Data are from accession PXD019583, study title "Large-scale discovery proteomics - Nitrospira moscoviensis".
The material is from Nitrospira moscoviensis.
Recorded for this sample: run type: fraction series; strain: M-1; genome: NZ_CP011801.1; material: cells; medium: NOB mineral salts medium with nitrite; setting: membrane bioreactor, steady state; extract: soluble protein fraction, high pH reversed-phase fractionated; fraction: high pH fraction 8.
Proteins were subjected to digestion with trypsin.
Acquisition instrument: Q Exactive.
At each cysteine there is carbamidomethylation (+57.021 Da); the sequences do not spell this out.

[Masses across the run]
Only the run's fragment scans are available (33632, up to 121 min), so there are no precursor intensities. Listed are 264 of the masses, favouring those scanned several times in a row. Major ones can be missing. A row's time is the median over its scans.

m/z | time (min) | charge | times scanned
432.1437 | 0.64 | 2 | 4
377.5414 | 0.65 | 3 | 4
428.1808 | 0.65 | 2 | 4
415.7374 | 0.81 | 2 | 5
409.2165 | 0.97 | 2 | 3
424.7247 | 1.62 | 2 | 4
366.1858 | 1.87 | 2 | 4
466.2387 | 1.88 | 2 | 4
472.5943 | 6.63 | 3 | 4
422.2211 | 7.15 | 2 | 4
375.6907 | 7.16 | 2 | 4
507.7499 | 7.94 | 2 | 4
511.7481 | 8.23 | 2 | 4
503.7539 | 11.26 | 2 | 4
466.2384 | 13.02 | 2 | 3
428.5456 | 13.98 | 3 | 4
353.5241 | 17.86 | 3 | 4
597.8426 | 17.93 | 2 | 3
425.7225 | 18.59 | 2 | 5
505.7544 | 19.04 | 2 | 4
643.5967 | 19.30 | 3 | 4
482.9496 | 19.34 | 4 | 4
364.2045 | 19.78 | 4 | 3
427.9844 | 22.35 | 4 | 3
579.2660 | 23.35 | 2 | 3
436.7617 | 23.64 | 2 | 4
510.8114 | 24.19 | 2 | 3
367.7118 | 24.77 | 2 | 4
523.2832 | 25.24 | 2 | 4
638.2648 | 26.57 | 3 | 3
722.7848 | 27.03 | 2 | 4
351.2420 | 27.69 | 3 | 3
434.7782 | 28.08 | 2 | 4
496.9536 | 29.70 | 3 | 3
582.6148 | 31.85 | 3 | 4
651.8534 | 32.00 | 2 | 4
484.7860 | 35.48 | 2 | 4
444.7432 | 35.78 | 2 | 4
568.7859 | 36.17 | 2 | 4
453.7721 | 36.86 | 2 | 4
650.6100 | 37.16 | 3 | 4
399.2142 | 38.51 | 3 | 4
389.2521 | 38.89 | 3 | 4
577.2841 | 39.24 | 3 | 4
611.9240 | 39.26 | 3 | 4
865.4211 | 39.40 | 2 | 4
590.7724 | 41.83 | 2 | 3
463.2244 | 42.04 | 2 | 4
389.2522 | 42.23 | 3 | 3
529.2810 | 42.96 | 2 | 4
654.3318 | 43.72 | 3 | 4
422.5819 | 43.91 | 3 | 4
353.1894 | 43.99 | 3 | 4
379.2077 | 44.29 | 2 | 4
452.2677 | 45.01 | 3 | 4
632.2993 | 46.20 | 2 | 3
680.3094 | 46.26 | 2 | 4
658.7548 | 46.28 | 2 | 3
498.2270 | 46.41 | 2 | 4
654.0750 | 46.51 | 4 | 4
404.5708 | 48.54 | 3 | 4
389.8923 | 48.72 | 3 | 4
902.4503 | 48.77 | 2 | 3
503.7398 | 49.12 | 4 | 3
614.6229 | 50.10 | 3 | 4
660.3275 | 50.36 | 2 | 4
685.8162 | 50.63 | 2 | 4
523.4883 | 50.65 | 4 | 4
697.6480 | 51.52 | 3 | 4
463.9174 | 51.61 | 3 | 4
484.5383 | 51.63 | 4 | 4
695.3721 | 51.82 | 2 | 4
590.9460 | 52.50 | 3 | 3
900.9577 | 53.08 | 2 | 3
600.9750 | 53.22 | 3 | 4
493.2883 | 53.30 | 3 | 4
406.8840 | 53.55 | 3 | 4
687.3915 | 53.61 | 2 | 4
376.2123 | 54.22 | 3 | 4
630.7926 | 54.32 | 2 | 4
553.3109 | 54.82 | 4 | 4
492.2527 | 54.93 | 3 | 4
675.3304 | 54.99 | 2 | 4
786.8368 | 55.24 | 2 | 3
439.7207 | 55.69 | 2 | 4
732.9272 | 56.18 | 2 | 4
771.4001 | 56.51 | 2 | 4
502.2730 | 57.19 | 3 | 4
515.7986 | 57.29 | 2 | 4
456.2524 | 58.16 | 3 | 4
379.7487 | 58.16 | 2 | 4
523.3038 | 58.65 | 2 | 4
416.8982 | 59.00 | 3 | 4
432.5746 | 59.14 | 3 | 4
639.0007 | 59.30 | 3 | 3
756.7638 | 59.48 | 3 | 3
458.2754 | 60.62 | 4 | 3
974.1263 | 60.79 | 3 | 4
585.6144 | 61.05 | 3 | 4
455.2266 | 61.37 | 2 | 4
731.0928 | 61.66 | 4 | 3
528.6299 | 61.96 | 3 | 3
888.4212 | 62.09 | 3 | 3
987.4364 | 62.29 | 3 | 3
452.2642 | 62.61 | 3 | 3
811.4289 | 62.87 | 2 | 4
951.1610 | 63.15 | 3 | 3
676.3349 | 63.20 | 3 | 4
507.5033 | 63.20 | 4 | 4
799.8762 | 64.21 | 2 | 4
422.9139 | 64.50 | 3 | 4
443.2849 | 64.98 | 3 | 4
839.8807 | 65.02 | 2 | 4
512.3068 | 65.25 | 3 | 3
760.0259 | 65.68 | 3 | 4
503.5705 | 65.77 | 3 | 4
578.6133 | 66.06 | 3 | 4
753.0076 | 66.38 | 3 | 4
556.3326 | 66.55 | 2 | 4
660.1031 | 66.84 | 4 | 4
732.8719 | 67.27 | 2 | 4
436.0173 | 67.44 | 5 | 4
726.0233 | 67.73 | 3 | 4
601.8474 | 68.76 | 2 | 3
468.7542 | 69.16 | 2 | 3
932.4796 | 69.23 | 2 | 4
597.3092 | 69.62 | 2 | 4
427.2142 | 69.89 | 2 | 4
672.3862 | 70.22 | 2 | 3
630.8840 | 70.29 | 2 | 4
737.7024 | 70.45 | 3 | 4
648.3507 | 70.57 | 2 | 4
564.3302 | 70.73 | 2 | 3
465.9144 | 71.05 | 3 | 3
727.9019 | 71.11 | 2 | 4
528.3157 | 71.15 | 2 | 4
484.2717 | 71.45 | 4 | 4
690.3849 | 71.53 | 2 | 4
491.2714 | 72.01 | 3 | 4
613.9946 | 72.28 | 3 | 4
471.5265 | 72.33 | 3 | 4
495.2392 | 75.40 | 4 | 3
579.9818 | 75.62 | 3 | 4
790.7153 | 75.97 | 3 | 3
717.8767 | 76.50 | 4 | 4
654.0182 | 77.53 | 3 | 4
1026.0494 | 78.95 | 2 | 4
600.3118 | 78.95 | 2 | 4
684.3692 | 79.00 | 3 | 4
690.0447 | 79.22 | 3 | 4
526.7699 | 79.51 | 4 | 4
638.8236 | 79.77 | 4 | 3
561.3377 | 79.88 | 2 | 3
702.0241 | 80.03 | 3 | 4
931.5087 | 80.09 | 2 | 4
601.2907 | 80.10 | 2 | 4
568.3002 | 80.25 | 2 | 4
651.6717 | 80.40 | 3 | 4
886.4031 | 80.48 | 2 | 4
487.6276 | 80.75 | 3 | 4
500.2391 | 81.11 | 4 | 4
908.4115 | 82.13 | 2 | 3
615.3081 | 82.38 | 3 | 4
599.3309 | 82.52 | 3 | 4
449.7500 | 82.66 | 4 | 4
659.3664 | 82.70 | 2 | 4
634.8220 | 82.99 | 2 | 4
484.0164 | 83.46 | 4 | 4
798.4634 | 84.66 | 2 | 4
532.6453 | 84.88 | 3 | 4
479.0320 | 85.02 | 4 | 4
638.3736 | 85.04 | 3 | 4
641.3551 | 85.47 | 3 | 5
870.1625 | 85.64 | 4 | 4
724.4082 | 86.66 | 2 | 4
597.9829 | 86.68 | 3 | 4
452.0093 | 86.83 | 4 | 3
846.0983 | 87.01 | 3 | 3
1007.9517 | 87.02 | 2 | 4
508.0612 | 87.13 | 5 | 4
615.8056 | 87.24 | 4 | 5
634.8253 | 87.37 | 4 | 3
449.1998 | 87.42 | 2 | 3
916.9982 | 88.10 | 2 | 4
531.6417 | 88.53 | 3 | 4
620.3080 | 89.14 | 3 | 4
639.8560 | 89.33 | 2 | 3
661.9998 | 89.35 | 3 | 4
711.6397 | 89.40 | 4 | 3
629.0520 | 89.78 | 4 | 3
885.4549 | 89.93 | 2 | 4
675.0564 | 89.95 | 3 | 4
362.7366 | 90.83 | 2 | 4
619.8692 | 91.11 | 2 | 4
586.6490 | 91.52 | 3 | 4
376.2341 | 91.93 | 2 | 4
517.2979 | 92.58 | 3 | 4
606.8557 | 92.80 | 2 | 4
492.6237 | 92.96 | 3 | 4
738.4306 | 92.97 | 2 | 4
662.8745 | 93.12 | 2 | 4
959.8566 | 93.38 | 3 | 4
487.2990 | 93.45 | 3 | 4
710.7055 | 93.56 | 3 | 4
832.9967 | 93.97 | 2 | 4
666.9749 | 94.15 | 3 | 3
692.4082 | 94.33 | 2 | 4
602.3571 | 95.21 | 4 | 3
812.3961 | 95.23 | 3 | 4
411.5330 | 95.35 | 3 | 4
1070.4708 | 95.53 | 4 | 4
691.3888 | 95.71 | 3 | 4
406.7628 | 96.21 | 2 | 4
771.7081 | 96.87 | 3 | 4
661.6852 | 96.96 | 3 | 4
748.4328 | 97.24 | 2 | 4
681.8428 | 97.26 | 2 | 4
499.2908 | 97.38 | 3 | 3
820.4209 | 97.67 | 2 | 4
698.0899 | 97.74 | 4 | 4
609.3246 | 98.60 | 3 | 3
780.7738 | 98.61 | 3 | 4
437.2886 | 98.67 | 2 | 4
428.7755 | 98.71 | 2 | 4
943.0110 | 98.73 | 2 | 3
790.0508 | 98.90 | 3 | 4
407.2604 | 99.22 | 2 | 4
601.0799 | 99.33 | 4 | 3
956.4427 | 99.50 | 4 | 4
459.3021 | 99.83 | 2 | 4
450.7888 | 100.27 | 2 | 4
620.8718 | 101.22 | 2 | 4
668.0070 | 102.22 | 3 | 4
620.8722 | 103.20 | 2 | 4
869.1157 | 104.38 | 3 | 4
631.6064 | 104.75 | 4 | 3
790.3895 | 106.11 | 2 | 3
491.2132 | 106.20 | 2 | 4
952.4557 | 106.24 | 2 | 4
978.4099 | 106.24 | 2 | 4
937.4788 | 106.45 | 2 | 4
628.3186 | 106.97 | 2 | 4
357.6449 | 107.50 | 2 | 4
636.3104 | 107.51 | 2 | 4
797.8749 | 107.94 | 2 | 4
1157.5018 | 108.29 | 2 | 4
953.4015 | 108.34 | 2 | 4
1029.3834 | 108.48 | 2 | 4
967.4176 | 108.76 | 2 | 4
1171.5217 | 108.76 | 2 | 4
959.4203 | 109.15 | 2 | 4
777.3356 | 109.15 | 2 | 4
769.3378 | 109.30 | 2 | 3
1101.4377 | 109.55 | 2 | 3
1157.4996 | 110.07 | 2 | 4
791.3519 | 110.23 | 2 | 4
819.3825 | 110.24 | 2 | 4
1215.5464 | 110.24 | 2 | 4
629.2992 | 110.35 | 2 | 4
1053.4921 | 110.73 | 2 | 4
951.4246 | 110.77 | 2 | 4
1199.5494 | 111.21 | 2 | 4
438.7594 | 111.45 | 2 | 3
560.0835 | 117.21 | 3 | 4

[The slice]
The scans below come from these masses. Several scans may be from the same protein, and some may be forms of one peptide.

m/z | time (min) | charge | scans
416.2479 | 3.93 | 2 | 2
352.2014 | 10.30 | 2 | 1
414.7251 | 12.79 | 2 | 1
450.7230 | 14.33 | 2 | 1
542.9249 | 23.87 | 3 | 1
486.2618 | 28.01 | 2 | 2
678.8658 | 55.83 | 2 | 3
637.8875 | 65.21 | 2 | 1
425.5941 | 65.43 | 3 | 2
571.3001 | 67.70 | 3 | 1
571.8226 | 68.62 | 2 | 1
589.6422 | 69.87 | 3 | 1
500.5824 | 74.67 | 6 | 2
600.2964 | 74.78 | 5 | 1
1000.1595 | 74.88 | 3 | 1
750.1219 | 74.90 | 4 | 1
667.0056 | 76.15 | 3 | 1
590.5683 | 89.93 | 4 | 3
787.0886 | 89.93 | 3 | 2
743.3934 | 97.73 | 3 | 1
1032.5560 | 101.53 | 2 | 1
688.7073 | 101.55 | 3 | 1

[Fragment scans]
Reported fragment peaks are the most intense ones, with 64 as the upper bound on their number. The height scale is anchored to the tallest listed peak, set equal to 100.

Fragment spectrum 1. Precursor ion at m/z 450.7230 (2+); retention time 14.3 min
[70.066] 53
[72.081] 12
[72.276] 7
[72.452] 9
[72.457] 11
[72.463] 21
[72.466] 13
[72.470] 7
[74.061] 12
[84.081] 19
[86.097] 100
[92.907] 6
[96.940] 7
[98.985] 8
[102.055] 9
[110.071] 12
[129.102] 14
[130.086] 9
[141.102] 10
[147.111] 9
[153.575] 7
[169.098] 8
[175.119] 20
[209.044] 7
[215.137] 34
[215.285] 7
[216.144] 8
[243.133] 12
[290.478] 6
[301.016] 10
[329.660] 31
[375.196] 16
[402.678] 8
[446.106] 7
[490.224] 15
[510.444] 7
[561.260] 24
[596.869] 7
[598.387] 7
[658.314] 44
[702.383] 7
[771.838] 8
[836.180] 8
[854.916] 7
Peptide call: IEPADAER, probability 99%
Protein: Cytidylate kinase (cmk, A0A0K2G758)
Annotated peaks: 86.097 imm L/I, 70.066 imm P, 658.314 y_6, 215.137 a_2, 329.660 y_6^2+, 561.260 y_5, 175.119 y_1, 375.196 y_3, 490.224 y_4, 243.133 b_2, 141.102 internal PA-CO, 102.055 imm E, 169.098 internal PA

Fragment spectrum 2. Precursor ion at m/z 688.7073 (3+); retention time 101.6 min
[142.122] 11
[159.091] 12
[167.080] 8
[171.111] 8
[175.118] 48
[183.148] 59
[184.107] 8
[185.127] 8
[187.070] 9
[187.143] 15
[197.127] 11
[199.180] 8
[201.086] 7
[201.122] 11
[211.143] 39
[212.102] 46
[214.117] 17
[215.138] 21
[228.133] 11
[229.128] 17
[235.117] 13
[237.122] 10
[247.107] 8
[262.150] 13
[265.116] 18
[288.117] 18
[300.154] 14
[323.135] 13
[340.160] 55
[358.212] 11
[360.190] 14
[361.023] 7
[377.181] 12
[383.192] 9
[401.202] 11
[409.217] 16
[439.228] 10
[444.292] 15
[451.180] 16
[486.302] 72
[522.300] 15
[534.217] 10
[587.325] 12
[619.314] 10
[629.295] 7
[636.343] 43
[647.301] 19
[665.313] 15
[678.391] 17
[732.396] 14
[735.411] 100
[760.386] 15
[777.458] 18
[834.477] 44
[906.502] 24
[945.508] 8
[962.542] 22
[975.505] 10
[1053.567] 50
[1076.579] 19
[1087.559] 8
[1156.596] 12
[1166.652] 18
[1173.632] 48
Peptide call: LTYTADIIPNQVVNLFSR, probability 99%
Protein: Putative Acriflavine resistance protein acrA (NITMOv2_0595, A0A0K2G7T2)
Annotated peaks: 735.411 y_6, 183.148 internal IP-CO, 340.160 internal PNQ, 175.118 y_1, 1173.632 y_10, 212.102 internal PN, 834.477 y_7, 636.343 y_5, 211.143 internal IP, 962.542 y_8, 215.138 b_2, 647.301 b_6-H2O, 1076.579 y_9, 265.116 internal TY, 288.117 internal TAD, 214.117 internal VN, 409.217 y_3, 451.180 internal YTAD, 522.300 y_4, 665.313 b_6, 760.386 b_7-H2O, 187.143 a_2, 360.190 b_3-H2O, 300.154 internal ADI, 262.150 y_2, 1156.596 y_10-NH3, 587.325 y_10^2+, 197.127 b_2-H2O, 401.202 internal TADI, 228.133 internal QV, 439.228 internal PNQV, 619.314 y_5-NH3, 237.122 internal TY-CO, 187.070 internal AD, 247.107 internal TY-H2O, 945.508 y_8-NH3, 184.107 internal PN-CO

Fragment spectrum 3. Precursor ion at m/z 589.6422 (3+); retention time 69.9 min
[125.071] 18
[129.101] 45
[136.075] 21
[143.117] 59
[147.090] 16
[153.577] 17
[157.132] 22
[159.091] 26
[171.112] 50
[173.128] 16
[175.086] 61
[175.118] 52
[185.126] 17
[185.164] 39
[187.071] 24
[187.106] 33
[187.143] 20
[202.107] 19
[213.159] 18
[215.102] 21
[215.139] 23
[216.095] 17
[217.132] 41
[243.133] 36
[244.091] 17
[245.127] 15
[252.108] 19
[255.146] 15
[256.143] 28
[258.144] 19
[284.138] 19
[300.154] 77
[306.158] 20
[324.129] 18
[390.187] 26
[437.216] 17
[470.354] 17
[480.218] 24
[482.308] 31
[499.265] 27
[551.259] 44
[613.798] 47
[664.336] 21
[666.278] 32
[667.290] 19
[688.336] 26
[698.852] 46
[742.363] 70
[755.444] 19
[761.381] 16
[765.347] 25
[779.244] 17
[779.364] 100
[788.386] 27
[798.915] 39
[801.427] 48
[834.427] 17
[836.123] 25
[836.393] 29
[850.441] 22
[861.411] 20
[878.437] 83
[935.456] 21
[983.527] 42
Peptide call: VALSGLGGDELFGGYRR, probability 90%
Protein: asparagine synthase (glutamine-hydrolyzing) (NITMOv2_3397, A0A0K2GG08)
Annotated peaks: 742.363 y_14^2+, 143.117 a_2, 175.118 y_1, 171.112 b_2, 613.798 y_11^2+, 698.852 y_13^2+, 798.915 y_15^2+, 499.265 y_8^2+, 788.386 b_16-NH3^2+, 136.075 imm Y, 258.144 internal LSG, 834.427 y_16^2+
Likely interfering peptide: GYRPDVLVLTATPIPR, charge 3, m/z 590.01; its peaks: 482.308 y_4, 688.336 b_6, 755.444 y_7, 801.427 b_7

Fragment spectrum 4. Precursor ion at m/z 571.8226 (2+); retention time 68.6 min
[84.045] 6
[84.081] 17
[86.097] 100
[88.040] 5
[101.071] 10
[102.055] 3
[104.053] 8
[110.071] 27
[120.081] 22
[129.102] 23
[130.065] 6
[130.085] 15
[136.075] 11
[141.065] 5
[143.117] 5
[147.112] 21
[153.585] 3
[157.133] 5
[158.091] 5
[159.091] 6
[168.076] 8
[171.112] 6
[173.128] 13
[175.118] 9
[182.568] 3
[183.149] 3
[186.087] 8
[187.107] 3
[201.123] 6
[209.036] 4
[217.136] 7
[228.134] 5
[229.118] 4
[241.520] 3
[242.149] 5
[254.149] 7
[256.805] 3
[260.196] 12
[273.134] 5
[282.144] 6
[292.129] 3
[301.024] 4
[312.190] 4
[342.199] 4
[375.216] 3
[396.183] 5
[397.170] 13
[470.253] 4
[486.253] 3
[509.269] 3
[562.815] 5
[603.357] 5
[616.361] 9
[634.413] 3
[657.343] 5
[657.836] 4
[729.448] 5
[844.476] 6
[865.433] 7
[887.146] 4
Peptide call: QGIDLLQDIK, probability 99%
Protein: Putative Response regulator with HD domain (NITMOv2_1447, A0A0K2GAG8)
Annotated peaks: 86.097 imm L/I, 129.102 y_1-H2O, 147.112 y_1, 84.081 imm K-NH3, 130.085 y_1-NH3, 397.170 b_4-NH3, 260.196 y_2, 101.071 a_1, 616.361 y_5, 168.076 b_2-H2O, 186.087 b_2, 865.433 b_8-H2O, 282.144 b_3-NH3, 84.045 imm Q-NH3, 171.112 internal GI, 201.123 internal ID-CO, 844.476 y_7, 158.091 a_2, 562.815 prec-H2O^2+, 729.448 y_6, 242.149 internal LQ, 396.183 b_4-H2O, 143.117 internal GI-CO, 88.040 imm D, 342.199 internal IDL, 229.118 internal ID, 486.253 y_4-NH3, 509.269 b_5-H2O

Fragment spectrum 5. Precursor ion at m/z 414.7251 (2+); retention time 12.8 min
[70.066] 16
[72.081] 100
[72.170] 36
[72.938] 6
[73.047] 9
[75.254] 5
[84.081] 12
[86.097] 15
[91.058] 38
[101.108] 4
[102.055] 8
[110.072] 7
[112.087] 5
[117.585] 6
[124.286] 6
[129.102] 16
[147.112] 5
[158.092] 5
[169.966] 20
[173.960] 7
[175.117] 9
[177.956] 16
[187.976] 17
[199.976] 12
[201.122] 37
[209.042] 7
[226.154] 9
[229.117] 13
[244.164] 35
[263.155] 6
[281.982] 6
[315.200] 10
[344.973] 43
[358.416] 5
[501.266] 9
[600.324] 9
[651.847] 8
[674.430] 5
Peptide call: DLVEGAPK, probability 40%; else VEVGEAPK, probability 30%
Annotated peaks (best match): 72.081 imm V, 201.122 a_2, 244.164 y_2, 129.102 y_1-H2O, 70.066 imm P, 86.097 imm L/I, 229.117 b_2, 84.081 imm K-NH3, 315.200 y_3, 600.324 y_6, 501.266 y_5, 226.154 y_2-H2O, 102.055 imm E, 147.112 y_1, 101.108 imm K

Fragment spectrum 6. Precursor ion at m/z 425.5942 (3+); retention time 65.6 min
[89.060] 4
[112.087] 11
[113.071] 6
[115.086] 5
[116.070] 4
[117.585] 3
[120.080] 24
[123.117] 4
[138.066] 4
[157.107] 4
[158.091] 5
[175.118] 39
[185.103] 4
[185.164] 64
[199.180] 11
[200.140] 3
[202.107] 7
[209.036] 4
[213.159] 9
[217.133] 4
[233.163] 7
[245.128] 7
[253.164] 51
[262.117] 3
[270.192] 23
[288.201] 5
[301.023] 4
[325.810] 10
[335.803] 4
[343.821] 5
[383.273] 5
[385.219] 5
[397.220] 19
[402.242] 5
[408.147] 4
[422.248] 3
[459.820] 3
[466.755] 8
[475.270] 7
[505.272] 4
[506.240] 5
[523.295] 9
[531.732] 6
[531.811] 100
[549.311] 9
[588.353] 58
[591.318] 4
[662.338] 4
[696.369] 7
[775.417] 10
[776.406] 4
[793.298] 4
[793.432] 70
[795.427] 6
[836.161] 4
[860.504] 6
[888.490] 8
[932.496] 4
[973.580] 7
Peptide call: VILRPFFNIR, probability 99%
Protein: Putative Response regulator with HD domain (NITMOv2_1447, A0A0K2GAG8)
Annotated peaks: 531.811 y_8^2+, 793.432 y_6, 185.164 a_2, 588.353 y_9^2+, 175.118 y_1, 120.080 imm F, 270.192 y_2-H2O, 397.220 y_6^2+, 112.087 imm R-NH3, 213.159 b_2, 523.295 y_8-NH3^2+, 549.311 y_4, 466.755 y_7-NH3^2+, 475.270 y_7^2+, 245.128 internal PF, 233.163 b_4-NH3^2+, 383.273 internal ILR, 402.242 y_3, 158.091 y_1-NH3, 288.201 y_2, 385.219 y_3-NH3, 506.240 internal PFFN, 217.133 internal PF-CO, 157.107 y_1-H2O, 932.496 y_7-NH3, 776.406 y_6-NH3, 262.117 internal FN

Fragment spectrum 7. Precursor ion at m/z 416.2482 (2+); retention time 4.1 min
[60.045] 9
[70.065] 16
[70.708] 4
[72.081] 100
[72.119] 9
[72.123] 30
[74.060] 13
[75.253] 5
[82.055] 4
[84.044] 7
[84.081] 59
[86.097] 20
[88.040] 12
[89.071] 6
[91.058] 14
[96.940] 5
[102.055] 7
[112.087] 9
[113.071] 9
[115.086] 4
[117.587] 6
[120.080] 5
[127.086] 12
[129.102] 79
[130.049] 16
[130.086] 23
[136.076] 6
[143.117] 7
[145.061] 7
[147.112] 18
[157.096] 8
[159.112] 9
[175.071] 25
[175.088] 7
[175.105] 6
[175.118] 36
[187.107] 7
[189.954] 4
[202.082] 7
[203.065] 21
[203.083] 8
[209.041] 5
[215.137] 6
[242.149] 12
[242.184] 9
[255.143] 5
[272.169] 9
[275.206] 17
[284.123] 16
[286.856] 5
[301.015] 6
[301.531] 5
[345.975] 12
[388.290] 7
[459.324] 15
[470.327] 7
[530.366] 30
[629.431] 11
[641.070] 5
Peptide call: DSVAAIKK, probability 99%
Protein: thioredoxin-dependent peroxiredoxin (bcp, A0A0K2GAH9)
Annotated peaks: 72.081 imm V, 129.102 y_1-H2O, 84.081 imm K-NH3, 530.366 y_5, 175.071 a_2, 130.086 y_1-NH3, 203.065 b_2, 86.097 imm L/I, 147.112 y_1, 275.206 y_2, 284.123 b_3-H2O, 459.324 y_4, 242.149 internal VAA, 88.040 a_1, 629.431 y_6, 60.045 imm S, 388.290 y_3

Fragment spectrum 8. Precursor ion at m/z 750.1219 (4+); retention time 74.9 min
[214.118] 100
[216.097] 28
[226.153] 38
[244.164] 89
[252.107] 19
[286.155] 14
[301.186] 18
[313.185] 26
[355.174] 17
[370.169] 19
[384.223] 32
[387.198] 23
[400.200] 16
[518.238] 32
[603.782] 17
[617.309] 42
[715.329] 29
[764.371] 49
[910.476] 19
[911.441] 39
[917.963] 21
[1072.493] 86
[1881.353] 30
Peptide call: AVVNVWGKPPYHHSEFTHFFVMPDR, probability 90%
Protein: Uncharacterized protein (NITMOv2_3422, A0A0K2GG25)
Annotated peaks: 214.118 internal VN, 1072.493 y_17^2+, 764.371 y_6, 617.309 y_5, 911.441 y_7, 226.153 internal KP, 518.238 y_4, 384.223 b_4, 715.329 y_17^3+, 313.185 internal VVN, 387.198 y_3, 370.169 y_3-NH3, 400.200 internal NVW, 286.155 internal VW

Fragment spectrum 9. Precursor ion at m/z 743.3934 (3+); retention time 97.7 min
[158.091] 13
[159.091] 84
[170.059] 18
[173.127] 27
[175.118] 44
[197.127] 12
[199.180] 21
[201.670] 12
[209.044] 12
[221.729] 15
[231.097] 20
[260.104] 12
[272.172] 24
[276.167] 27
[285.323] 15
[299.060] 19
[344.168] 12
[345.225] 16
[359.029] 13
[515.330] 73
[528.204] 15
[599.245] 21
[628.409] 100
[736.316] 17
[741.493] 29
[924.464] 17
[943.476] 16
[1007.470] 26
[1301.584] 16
Peptide call: ESSNQAKPTELDWIIGLAVR with an M+1 precursor, probability 90%
Protein: Outer membrane protein (NITMOv2_2533, A0A0K2GDC3)
Annotated peaks: 628.409 y_6, 159.091 imm W, 515.330 y_5, 175.118 y_1, 741.493 y_7, 231.097 internal TE, 345.225 y_3, 528.204 b_5-H2O, 158.091 y_1-NH3

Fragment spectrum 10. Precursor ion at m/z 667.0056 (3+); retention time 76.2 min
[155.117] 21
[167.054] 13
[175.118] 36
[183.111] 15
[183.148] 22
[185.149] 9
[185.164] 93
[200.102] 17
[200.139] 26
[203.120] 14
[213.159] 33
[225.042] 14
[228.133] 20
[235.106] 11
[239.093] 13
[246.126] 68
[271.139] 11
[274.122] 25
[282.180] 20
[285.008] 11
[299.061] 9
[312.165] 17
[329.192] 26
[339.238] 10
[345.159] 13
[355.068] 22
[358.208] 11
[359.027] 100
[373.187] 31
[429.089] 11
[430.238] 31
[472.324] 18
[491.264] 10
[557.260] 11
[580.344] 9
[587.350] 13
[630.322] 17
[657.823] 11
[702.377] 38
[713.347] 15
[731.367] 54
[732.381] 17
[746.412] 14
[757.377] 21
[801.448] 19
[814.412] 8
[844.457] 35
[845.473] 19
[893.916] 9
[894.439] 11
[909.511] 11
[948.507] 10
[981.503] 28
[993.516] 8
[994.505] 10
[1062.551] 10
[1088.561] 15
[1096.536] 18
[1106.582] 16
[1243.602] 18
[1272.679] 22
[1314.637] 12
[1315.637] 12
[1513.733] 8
Peptide call: IVCIAQAFDHLTAETPGR, probability 99%
Protein: Putative Response regulator with HD domain (NITMOv2_1447, A0A0K2GAG8)
Annotated peaks: 185.164 a_2, 246.126 internal CI-CO, 731.367 y_7, 175.118 y_1, 844.457 y_8, 213.159 b_2, 430.238 y_4, 373.187 b_3, 981.503 y_9, 329.192 y_3, 274.122 internal CI, 757.377 y_14^2+, 1243.602 y_11, 1096.536 y_10, 312.165 y_3-NH3, 200.102 internal AQ, 630.322 y_6, 713.347 y_7-H2O, 345.159 internal CIA, 1315.637 y_12 13C, 1314.637 y_12, 657.823 y_12^2+, 271.139 y_5-H2O^2+, 491.264 y_9^2+, 1513.733 y_14

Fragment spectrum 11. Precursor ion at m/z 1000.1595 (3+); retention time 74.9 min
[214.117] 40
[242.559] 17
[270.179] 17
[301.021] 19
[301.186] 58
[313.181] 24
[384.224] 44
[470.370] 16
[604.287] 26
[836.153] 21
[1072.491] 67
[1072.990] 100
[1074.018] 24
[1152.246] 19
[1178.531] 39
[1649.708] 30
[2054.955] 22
Peptide call: AVVNVWGKPPYHHSEFTHFFVMPDR with an M+1 precursor, probability 60%
Protein: Uncharacterized protein (NITMOv2_3422, A0A0K2GG25), if the peptide is right
Annotated peaks: 1072.990 y_17^2+ 13C, 1072.491 y_17^2+, 384.224 b_4, 270.179 b_3

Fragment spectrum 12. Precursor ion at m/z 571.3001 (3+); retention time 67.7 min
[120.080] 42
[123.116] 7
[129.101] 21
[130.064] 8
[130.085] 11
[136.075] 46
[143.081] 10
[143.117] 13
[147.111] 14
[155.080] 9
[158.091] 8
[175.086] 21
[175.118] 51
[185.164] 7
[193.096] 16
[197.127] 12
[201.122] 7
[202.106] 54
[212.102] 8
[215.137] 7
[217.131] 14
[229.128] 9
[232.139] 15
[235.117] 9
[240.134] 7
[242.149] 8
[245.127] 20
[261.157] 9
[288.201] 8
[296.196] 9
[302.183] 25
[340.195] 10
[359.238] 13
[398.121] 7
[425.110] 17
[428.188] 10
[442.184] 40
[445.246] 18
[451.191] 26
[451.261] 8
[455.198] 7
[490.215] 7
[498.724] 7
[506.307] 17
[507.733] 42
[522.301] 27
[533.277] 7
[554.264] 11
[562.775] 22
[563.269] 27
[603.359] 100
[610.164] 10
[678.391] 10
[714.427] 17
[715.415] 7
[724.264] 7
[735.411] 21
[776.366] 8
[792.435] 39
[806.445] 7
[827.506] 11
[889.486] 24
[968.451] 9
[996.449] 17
Peptide call: GYPHGLQGEGIPFLAR, probability 90%
Protein: Putative Response regulator with HD domain (NITMOv2_1447, A0A0K2GAG8)
Annotated peaks: 603.359 y_5, 175.118 y_1, 136.075 imm Y, 120.080 imm F, 302.183 y_5^2+, 996.449 b_10, 506.307 y_4, 193.096 a_2, 359.238 y_3, 229.128 y_2-NH3, 968.451 a_10, 158.091 y_1-NH3, 533.277 internal PHGLQ, 490.215 b_10-NH3^2+, 455.198 b_4, 498.724 b_10^2+

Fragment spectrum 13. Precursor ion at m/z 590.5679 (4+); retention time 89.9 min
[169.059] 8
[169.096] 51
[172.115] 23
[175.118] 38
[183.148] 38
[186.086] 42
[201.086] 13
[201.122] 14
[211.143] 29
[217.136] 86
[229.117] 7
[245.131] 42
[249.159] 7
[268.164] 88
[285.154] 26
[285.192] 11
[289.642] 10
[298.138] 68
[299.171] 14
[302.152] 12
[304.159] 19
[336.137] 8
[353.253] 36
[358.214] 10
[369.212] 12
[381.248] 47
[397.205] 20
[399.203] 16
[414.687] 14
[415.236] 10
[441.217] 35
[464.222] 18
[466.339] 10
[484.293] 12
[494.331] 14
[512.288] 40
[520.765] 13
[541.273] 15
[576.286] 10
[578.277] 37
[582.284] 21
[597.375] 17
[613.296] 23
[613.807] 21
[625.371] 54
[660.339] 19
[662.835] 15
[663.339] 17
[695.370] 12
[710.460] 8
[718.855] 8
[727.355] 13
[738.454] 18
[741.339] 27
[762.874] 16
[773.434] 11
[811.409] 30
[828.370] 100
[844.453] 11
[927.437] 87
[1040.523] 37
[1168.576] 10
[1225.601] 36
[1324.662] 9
Peptide call: MILPLGLPAEVGQIVSYHHER, probability 99%
Protein: Putative Response regulator with HD domain (NITMOv2_1447, A0A0K2GAG8)
Annotated peaks: 828.370 y_6, 268.164 internal PLG, 927.437 y_7, 217.136 a_2, 298.138 internal PAE, 625.371 b_6, 169.096 internal PA, 381.248 internal LPLG, 245.131 b_2, 186.086 internal GQ, 175.118 y_1, 183.148 internal LP-CO, 578.277 y_4, 1040.523 y_8, 1225.601 y_10, 441.217 y_3, 811.409 y_14^2+, 211.143 internal LP, 741.339 y_5, 285.154 internal VGQ, 582.284 internal PAEVGQ, 397.205 internal PAEV, 304.159 y_2, 738.454 b_7, 464.222 y_7^2+, 663.339 y_11^2+ 13C, 597.375 a_6, 762.874 y_13^2+, 541.273 y_14^3+, 662.835 y_11^2+, 414.687 y_6^2+, 201.122 internal EV-CO, 299.171 internal GQI, 727.355 y_12^2+, 201.086 internal AE, 520.765 y_8^2+, 576.286 y_9-NH3^2+, 289.642 y_4^2+, 358.214 b_3, 1168.576 y_9, 1324.662 y_11, 710.460 a_7, 229.117 internal EV

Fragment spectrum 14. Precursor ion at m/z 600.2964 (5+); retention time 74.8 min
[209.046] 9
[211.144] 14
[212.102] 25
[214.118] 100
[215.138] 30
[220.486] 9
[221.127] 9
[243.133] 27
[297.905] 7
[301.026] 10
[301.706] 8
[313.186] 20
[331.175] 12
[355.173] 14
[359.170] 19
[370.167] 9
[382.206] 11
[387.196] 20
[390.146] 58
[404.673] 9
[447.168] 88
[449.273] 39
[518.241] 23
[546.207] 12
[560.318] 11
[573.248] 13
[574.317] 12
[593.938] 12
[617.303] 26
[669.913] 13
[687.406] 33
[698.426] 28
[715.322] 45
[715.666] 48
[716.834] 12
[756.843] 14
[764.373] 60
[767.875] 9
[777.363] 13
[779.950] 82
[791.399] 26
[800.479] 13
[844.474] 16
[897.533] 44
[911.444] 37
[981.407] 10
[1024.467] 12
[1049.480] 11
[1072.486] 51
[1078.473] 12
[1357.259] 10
The same neutral mass as scan 8, at another charge and at about the same time. The peaks in common include that scan's y_3, y_4, y_5, y_6, y_7, y_17^2+ and y_17^3+.
Peptide call: AVVNVWGKPPYHHSEFTHFFVMPDR, probability 90%
Protein: Uncharacterized protein (NITMOv2_3422, A0A0K2GG25)
Annotated peaks: 764.373 y_6, 1072.486 y_17^2+, 715.322 y_17^3+, 911.444 y_7, 617.303 y_5, 518.241 y_4, 387.196 y_3, 313.186 internal VVN, 756.843 y_12^2+, 370.167 y_3-NH3

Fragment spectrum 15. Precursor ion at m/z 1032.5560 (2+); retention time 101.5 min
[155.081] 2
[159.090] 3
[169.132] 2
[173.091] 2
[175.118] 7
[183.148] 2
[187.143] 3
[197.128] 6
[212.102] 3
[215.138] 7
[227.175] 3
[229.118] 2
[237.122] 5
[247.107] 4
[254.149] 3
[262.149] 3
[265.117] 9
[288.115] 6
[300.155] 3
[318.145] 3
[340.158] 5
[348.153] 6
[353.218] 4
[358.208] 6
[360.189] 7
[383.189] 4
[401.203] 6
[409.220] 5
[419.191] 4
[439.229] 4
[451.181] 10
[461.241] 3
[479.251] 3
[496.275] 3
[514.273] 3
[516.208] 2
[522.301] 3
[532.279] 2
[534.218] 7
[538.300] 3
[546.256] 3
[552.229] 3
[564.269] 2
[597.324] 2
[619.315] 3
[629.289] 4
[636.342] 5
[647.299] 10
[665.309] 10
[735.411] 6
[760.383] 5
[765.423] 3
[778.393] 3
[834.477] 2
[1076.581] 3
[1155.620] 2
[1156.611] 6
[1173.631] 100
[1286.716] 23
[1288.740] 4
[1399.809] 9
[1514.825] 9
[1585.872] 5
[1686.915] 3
Same neutral mass as scan 2, at another charge and at about the same time. Recurring here: that scan's y_2, y_3, y_4, y_5, y_6, y_7, y_9 and y_10.
Peptide call: LTYTADIIPNQVVNLFSR, probability 99%
Protein: Putative Acriflavine resistance protein acrA (NITMOv2_0595, A0A0K2G7T2)
Annotated peaks: 1173.631 y_10, 1286.716 y_11, 451.181 internal YTAD, 647.299 b_6-H2O, 665.309 b_6, 265.117 internal TY, 1514.825 y_13, 1399.809 y_12, 360.189 b_3-H2O, 175.118 y_1, 215.138 b_2, 197.128 b_2-H2O, 735.411 y_6, 1156.611 y_10-NH3, 401.203 internal TADI, 760.383 b_7-H2O, 636.342 y_5, 409.220 y_3, 340.158 internal PNQ, 1585.872 y_14, 237.122 internal TY-CO, 439.229 internal PNQV, 247.107 internal TY-H2O, 538.300 internal PNQVV, 187.143 a_2, 262.149 y_2, 522.301 y_4, 300.155 internal ADI, 1076.581 y_9, 479.251 b_4, 212.102 internal PN, 227.175 internal II, 461.241 b_4-H2O, 778.393 b_7, 1686.915 y_15, 619.315 y_5-NH3, 834.477 y_7, 1155.620 y_10-H2O, 173.091 internal TA, 532.279 b_5-H2O, 229.118 internal DI, 155.081 internal TA-H2O

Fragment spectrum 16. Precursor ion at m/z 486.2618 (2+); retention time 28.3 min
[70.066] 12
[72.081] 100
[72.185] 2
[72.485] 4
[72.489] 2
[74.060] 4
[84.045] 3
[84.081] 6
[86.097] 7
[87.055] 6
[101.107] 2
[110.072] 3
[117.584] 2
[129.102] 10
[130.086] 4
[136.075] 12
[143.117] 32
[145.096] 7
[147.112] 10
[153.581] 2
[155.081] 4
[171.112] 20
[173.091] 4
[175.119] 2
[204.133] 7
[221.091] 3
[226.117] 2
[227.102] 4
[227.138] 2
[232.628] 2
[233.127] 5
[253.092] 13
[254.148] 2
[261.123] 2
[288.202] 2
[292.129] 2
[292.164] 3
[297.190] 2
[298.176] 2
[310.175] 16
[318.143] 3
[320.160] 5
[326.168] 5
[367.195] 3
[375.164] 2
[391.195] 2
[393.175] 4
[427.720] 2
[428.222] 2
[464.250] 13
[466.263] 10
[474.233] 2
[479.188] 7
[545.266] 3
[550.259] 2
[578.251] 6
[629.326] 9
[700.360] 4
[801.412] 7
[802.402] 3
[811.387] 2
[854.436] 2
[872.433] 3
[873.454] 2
Peptide call: VATAYGVYK, probability 99%
Protein: thioredoxin-dependent peroxiredoxin (bcp, A0A0K2GAH9)
Annotated peaks: 72.081 imm V, 143.117 a_2, 171.112 b_2, 310.175 y_2, 136.075 imm Y, 466.263 y_4, 147.112 y_1, 129.102 y_1-H2O, 629.326 y_5, 801.412 y_7, 145.096 internal AT-CO, 84.081 imm K-NH3, 320.160 internal YGV, 393.175 internal TAYG, 74.060 imm T, 700.360 y_6, 155.081 internal AT-H2O, 130.086 y_1-NH3, 173.091 internal AT, 292.164 y_2-H2O, 221.091 internal YG, 545.266 b_6-H2O, 292.129 internal AYG, 391.195 internal AYGV, 254.148 b_3-H2O, 428.222 y_8-H2O^2+ 13C, 427.720 y_8-H2O^2+, 854.436 y_8-H2O, 101.107 imm K

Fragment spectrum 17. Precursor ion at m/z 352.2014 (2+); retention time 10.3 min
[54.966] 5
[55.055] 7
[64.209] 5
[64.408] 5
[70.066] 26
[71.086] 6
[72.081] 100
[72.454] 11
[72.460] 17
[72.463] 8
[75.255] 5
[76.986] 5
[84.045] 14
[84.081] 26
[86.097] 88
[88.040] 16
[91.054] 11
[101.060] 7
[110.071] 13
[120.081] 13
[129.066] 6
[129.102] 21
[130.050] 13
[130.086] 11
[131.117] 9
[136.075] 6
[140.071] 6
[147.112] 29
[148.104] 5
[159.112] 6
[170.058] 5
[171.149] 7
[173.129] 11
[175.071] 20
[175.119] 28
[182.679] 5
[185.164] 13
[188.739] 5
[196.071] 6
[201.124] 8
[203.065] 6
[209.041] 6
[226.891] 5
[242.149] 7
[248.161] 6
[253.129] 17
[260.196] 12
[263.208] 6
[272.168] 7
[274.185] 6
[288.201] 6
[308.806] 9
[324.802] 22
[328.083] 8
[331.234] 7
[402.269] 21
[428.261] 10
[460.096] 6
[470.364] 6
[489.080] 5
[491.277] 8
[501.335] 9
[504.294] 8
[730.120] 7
Against scan 7, the neutral mass is about 128.09 Da lighter. Shared peaks include scan 7's b_2 and y_1. Moved by the same mass: scan 7's y_3 to 260.196 (y_2 here), y_4 to 331.234 (y_3 here), y_5 to 402.269 (y_4 here), y_6 to 501.335 (y_5 here).
Peptide call: DSVAAIK, probability 99%
Protein: thioredoxin-dependent peroxiredoxin (bcp, A0A0K2GAH9)
Annotated peaks: 72.081 imm V, 86.097 imm L/I, 147.112 y_1, 84.081 imm K-NH3, 129.102 y_1-H2O, 402.269 y_4, 175.071 a_2, 88.040 a_1, 260.196 y_2, 130.086 y_1-NH3, 501.335 y_5, 331.234 y_3, 242.149 internal VAA, 203.065 b_2

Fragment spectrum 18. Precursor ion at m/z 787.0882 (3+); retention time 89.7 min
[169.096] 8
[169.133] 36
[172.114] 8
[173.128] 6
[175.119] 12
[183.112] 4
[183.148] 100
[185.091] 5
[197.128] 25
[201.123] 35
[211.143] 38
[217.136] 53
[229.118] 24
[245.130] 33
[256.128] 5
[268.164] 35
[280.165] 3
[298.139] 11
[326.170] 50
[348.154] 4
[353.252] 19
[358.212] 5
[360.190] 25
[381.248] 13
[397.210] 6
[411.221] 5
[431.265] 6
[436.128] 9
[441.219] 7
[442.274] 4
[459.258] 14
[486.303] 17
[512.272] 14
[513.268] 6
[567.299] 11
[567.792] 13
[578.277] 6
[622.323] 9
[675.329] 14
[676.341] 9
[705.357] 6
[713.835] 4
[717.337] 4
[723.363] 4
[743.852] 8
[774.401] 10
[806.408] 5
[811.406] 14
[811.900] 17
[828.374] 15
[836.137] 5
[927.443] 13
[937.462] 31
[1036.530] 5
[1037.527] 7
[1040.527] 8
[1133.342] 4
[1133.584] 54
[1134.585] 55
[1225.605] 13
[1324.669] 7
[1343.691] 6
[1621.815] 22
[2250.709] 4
The same neutral mass as scan 13, in a different charge state and at about the same time. The peaks in common include that scan's y_3, y_4, y_6, y_7, y_8, y_10, y_11 and y_14^2+.
Peptide call: MILPLGLPAEVGQIVSYHHER, probability 99%
Protein: Putative Response regulator with HD domain (NITMOv2_1447, A0A0K2GAG8)
Annotated peaks: 217.136 a_2, 268.164 internal PLG, 245.130 b_2, 1621.815 y_14, 828.374 y_6, 811.406 y_14^2+, 1225.605 y_10, 927.443 y_7, 381.248 internal LPLG, 175.119 y_1, 298.139 internal PAE, 1040.527 y_8, 441.219 y_3, 1324.669 y_11, 397.210 internal PAEV, 578.277 y_4, 411.221 internal LPAE, 358.212 b_3

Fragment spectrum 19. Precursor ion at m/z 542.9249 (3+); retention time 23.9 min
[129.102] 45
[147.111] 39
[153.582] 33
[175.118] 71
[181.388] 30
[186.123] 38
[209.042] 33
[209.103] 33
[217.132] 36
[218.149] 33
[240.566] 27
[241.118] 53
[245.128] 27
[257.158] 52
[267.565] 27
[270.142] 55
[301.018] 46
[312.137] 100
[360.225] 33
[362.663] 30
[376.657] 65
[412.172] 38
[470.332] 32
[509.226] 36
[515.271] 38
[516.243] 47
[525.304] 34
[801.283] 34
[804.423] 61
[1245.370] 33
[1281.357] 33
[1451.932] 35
Peptide call: HAYHNEAPFAEAAAK, probability 99%
Protein: asparagine synthase (glutamine-hydrolyzing) (NITMOv2_3397, A0A0K2GG08)
Annotated peaks: 312.137 b_5^2+, 376.657 b_6^2+, 804.423 y_8, 516.243 internal PFAEA, 129.102 y_1-H2O, 147.111 y_1, 412.172 b_7^2+, 509.226 b_4, 360.225 y_4, 209.103 b_2, 218.149 y_2

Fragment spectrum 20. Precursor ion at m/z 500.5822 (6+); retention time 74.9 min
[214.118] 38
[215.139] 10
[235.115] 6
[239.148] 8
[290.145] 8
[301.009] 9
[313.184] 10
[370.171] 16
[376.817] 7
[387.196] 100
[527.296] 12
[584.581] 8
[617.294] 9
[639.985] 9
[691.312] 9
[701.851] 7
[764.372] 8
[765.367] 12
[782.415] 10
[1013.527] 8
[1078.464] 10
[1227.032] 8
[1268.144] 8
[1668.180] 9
Peptide call: AVVNVWGKPPYHHSEFTHFFVMPDR with an M+1 precursor, probability 60%
Protein: Uncharacterized protein (NITMOv2_3422, A0A0K2GG25), if the peptide is right
Annotated peaks: 387.196 y_3, 370.171 y_3-NH3, 313.184 internal VVN, 290.145 y_2, 764.372 y_6

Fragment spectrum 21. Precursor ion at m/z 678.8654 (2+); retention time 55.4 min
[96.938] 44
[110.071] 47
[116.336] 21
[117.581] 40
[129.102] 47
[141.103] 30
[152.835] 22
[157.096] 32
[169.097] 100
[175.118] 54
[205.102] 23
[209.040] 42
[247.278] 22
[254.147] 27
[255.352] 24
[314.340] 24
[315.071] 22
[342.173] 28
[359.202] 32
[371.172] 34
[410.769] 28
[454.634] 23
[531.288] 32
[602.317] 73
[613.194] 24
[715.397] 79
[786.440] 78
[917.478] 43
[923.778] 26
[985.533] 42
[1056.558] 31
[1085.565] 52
Peptide call: ASLPAMAIATAPSR, probability 99%
Protein: Putative Response regulator with HD domain (NITMOv2_1447, A0A0K2GAG8)
Annotated peaks: 715.397 y_7, 786.440 y_8, 602.317 y_6, 175.118 y_1, 1085.565 y_11, 917.478 y_9, 371.172 internal PAMA, 359.202 y_3, 531.288 y_5, 342.173 y_3-NH3, 254.147 b_3-H2O

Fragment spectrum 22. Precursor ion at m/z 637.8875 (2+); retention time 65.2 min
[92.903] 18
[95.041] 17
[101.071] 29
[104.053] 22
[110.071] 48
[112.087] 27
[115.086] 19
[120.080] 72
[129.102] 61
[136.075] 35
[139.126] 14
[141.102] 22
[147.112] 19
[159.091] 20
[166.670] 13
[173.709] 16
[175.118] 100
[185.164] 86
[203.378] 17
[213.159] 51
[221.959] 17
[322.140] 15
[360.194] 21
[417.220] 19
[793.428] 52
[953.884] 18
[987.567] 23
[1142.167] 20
Same neutral mass as scan 6, at another charge and at about the same time. Shared peaks include that scan's b_2, y_1 and y_6.
Peptide call: VILRPFFNIR, probability 90%
Protein: Putative Response regulator with HD domain (NITMOv2_1447, A0A0K2GAG8)
Annotated peaks: 175.118 y_1, 185.164 a_2, 120.080 imm F, 793.428 y_6, 213.159 b_2, 112.087 imm R-NH3, 987.567 b_8

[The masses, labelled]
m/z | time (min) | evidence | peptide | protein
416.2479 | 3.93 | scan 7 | DSVAAIKK | bcp
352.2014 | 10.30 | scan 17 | DSVAAIK | bcp
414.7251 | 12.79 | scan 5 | DLVEGAPK (only a guess) | -
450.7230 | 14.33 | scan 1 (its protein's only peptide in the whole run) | IEPADAER | cmk (rests on one peptide)
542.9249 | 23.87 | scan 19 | HAYHNEAPFAEAAAK | asparagine synthase (glutamine-hydrolyzing) (A0A0K2GG08)
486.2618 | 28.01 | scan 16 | VATAYGVYK | bcp
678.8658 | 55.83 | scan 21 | ASLPAMAIATAPSR | Putative Response regulator with HD domain (A0A0K2GAG8)
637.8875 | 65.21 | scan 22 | VILRPFFNIR | Putative Response regulator with HD domain (A0A0K2GAG8)
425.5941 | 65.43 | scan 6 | VILRPFFNIR | Putative Response regulator with HD domain (A0A0K2GAG8)
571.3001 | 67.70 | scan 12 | GYPHGLQGEGIPFLAR | Putative Response regulator with HD domain (A0A0K2GAG8)
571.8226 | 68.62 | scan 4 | QGIDLLQDIK | Putative Response regulator with HD domain (A0A0K2GAG8)
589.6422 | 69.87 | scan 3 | VALSGLGGDELFGGYRR | asparagine synthase (glutamine-hydrolyzing) (A0A0K2GG08)
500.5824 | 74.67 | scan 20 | AVVNVWGKPPYHHSEFTHFFVMPDR with an M+1 precursor (uncertain) | Uncharacterized protein (A0A0K2GG25), if the peptide is right
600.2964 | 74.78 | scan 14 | AVVNVWGKPPYHHSEFTHFFVMPDR | Uncharacterized protein (A0A0K2GG25)
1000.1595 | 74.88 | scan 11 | AVVNVWGKPPYHHSEFTHFFVMPDR with an M+1 precursor (uncertain) | Uncharacterized protein (A0A0K2GG25), if the peptide is right
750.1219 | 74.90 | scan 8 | AVVNVWGKPPYHHSEFTHFFVMPDR | Uncharacterized protein (A0A0K2GG25)
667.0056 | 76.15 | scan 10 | IVCIAQAFDHLTAETPGR | Putative Response regulator with HD domain (A0A0K2GAG8)
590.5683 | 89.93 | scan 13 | MILPLGLPAEVGQIVSYHHER | Putative Response regulator with HD domain (A0A0K2GAG8)
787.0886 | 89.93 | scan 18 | MILPLGLPAEVGQIVSYHHER | Putative Response regulator with HD domain (A0A0K2GAG8)
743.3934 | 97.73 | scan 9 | ESSNQAKPTELDWIIGLAVR with an M+1 precursor | Outer membrane protein (A0A0K2GDC3)
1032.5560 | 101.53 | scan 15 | LTYTADIIPNQVVNLFSR | Putative Acriflavine resistance protein acrA (A0A0K2G7T2)
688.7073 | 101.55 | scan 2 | LTYTADIIPNQVVNLFSR | Putative Acriflavine resistance protein acrA (A0A0K2G7T2)

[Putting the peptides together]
- Scans 3 and 19: 2 peptides of asparagine synthase (glutamine-hydrolyzing) (NITMOv2_3397, A0A0K2GG08). These scans cover residues 295-309 and 360-376 of its 631 residues.
- Scans 4, 6, 10, 12, 13, 18, 21 and 22: 6 peptides of Putative Response regulator with HD domain (NITMOv2_1447, A0A0K2GAG8). These scans cover residues 28-37, 67-76, 268-288, 293-326 and 363-376 of its 380 residues.
- Scans 7, 16 and 17: 3 peptides of thioredoxin-dependent peroxiredoxin (bcp, A0A0K2GAH9). These scans cover residues 56-63 and 100-108 of its 155 residues.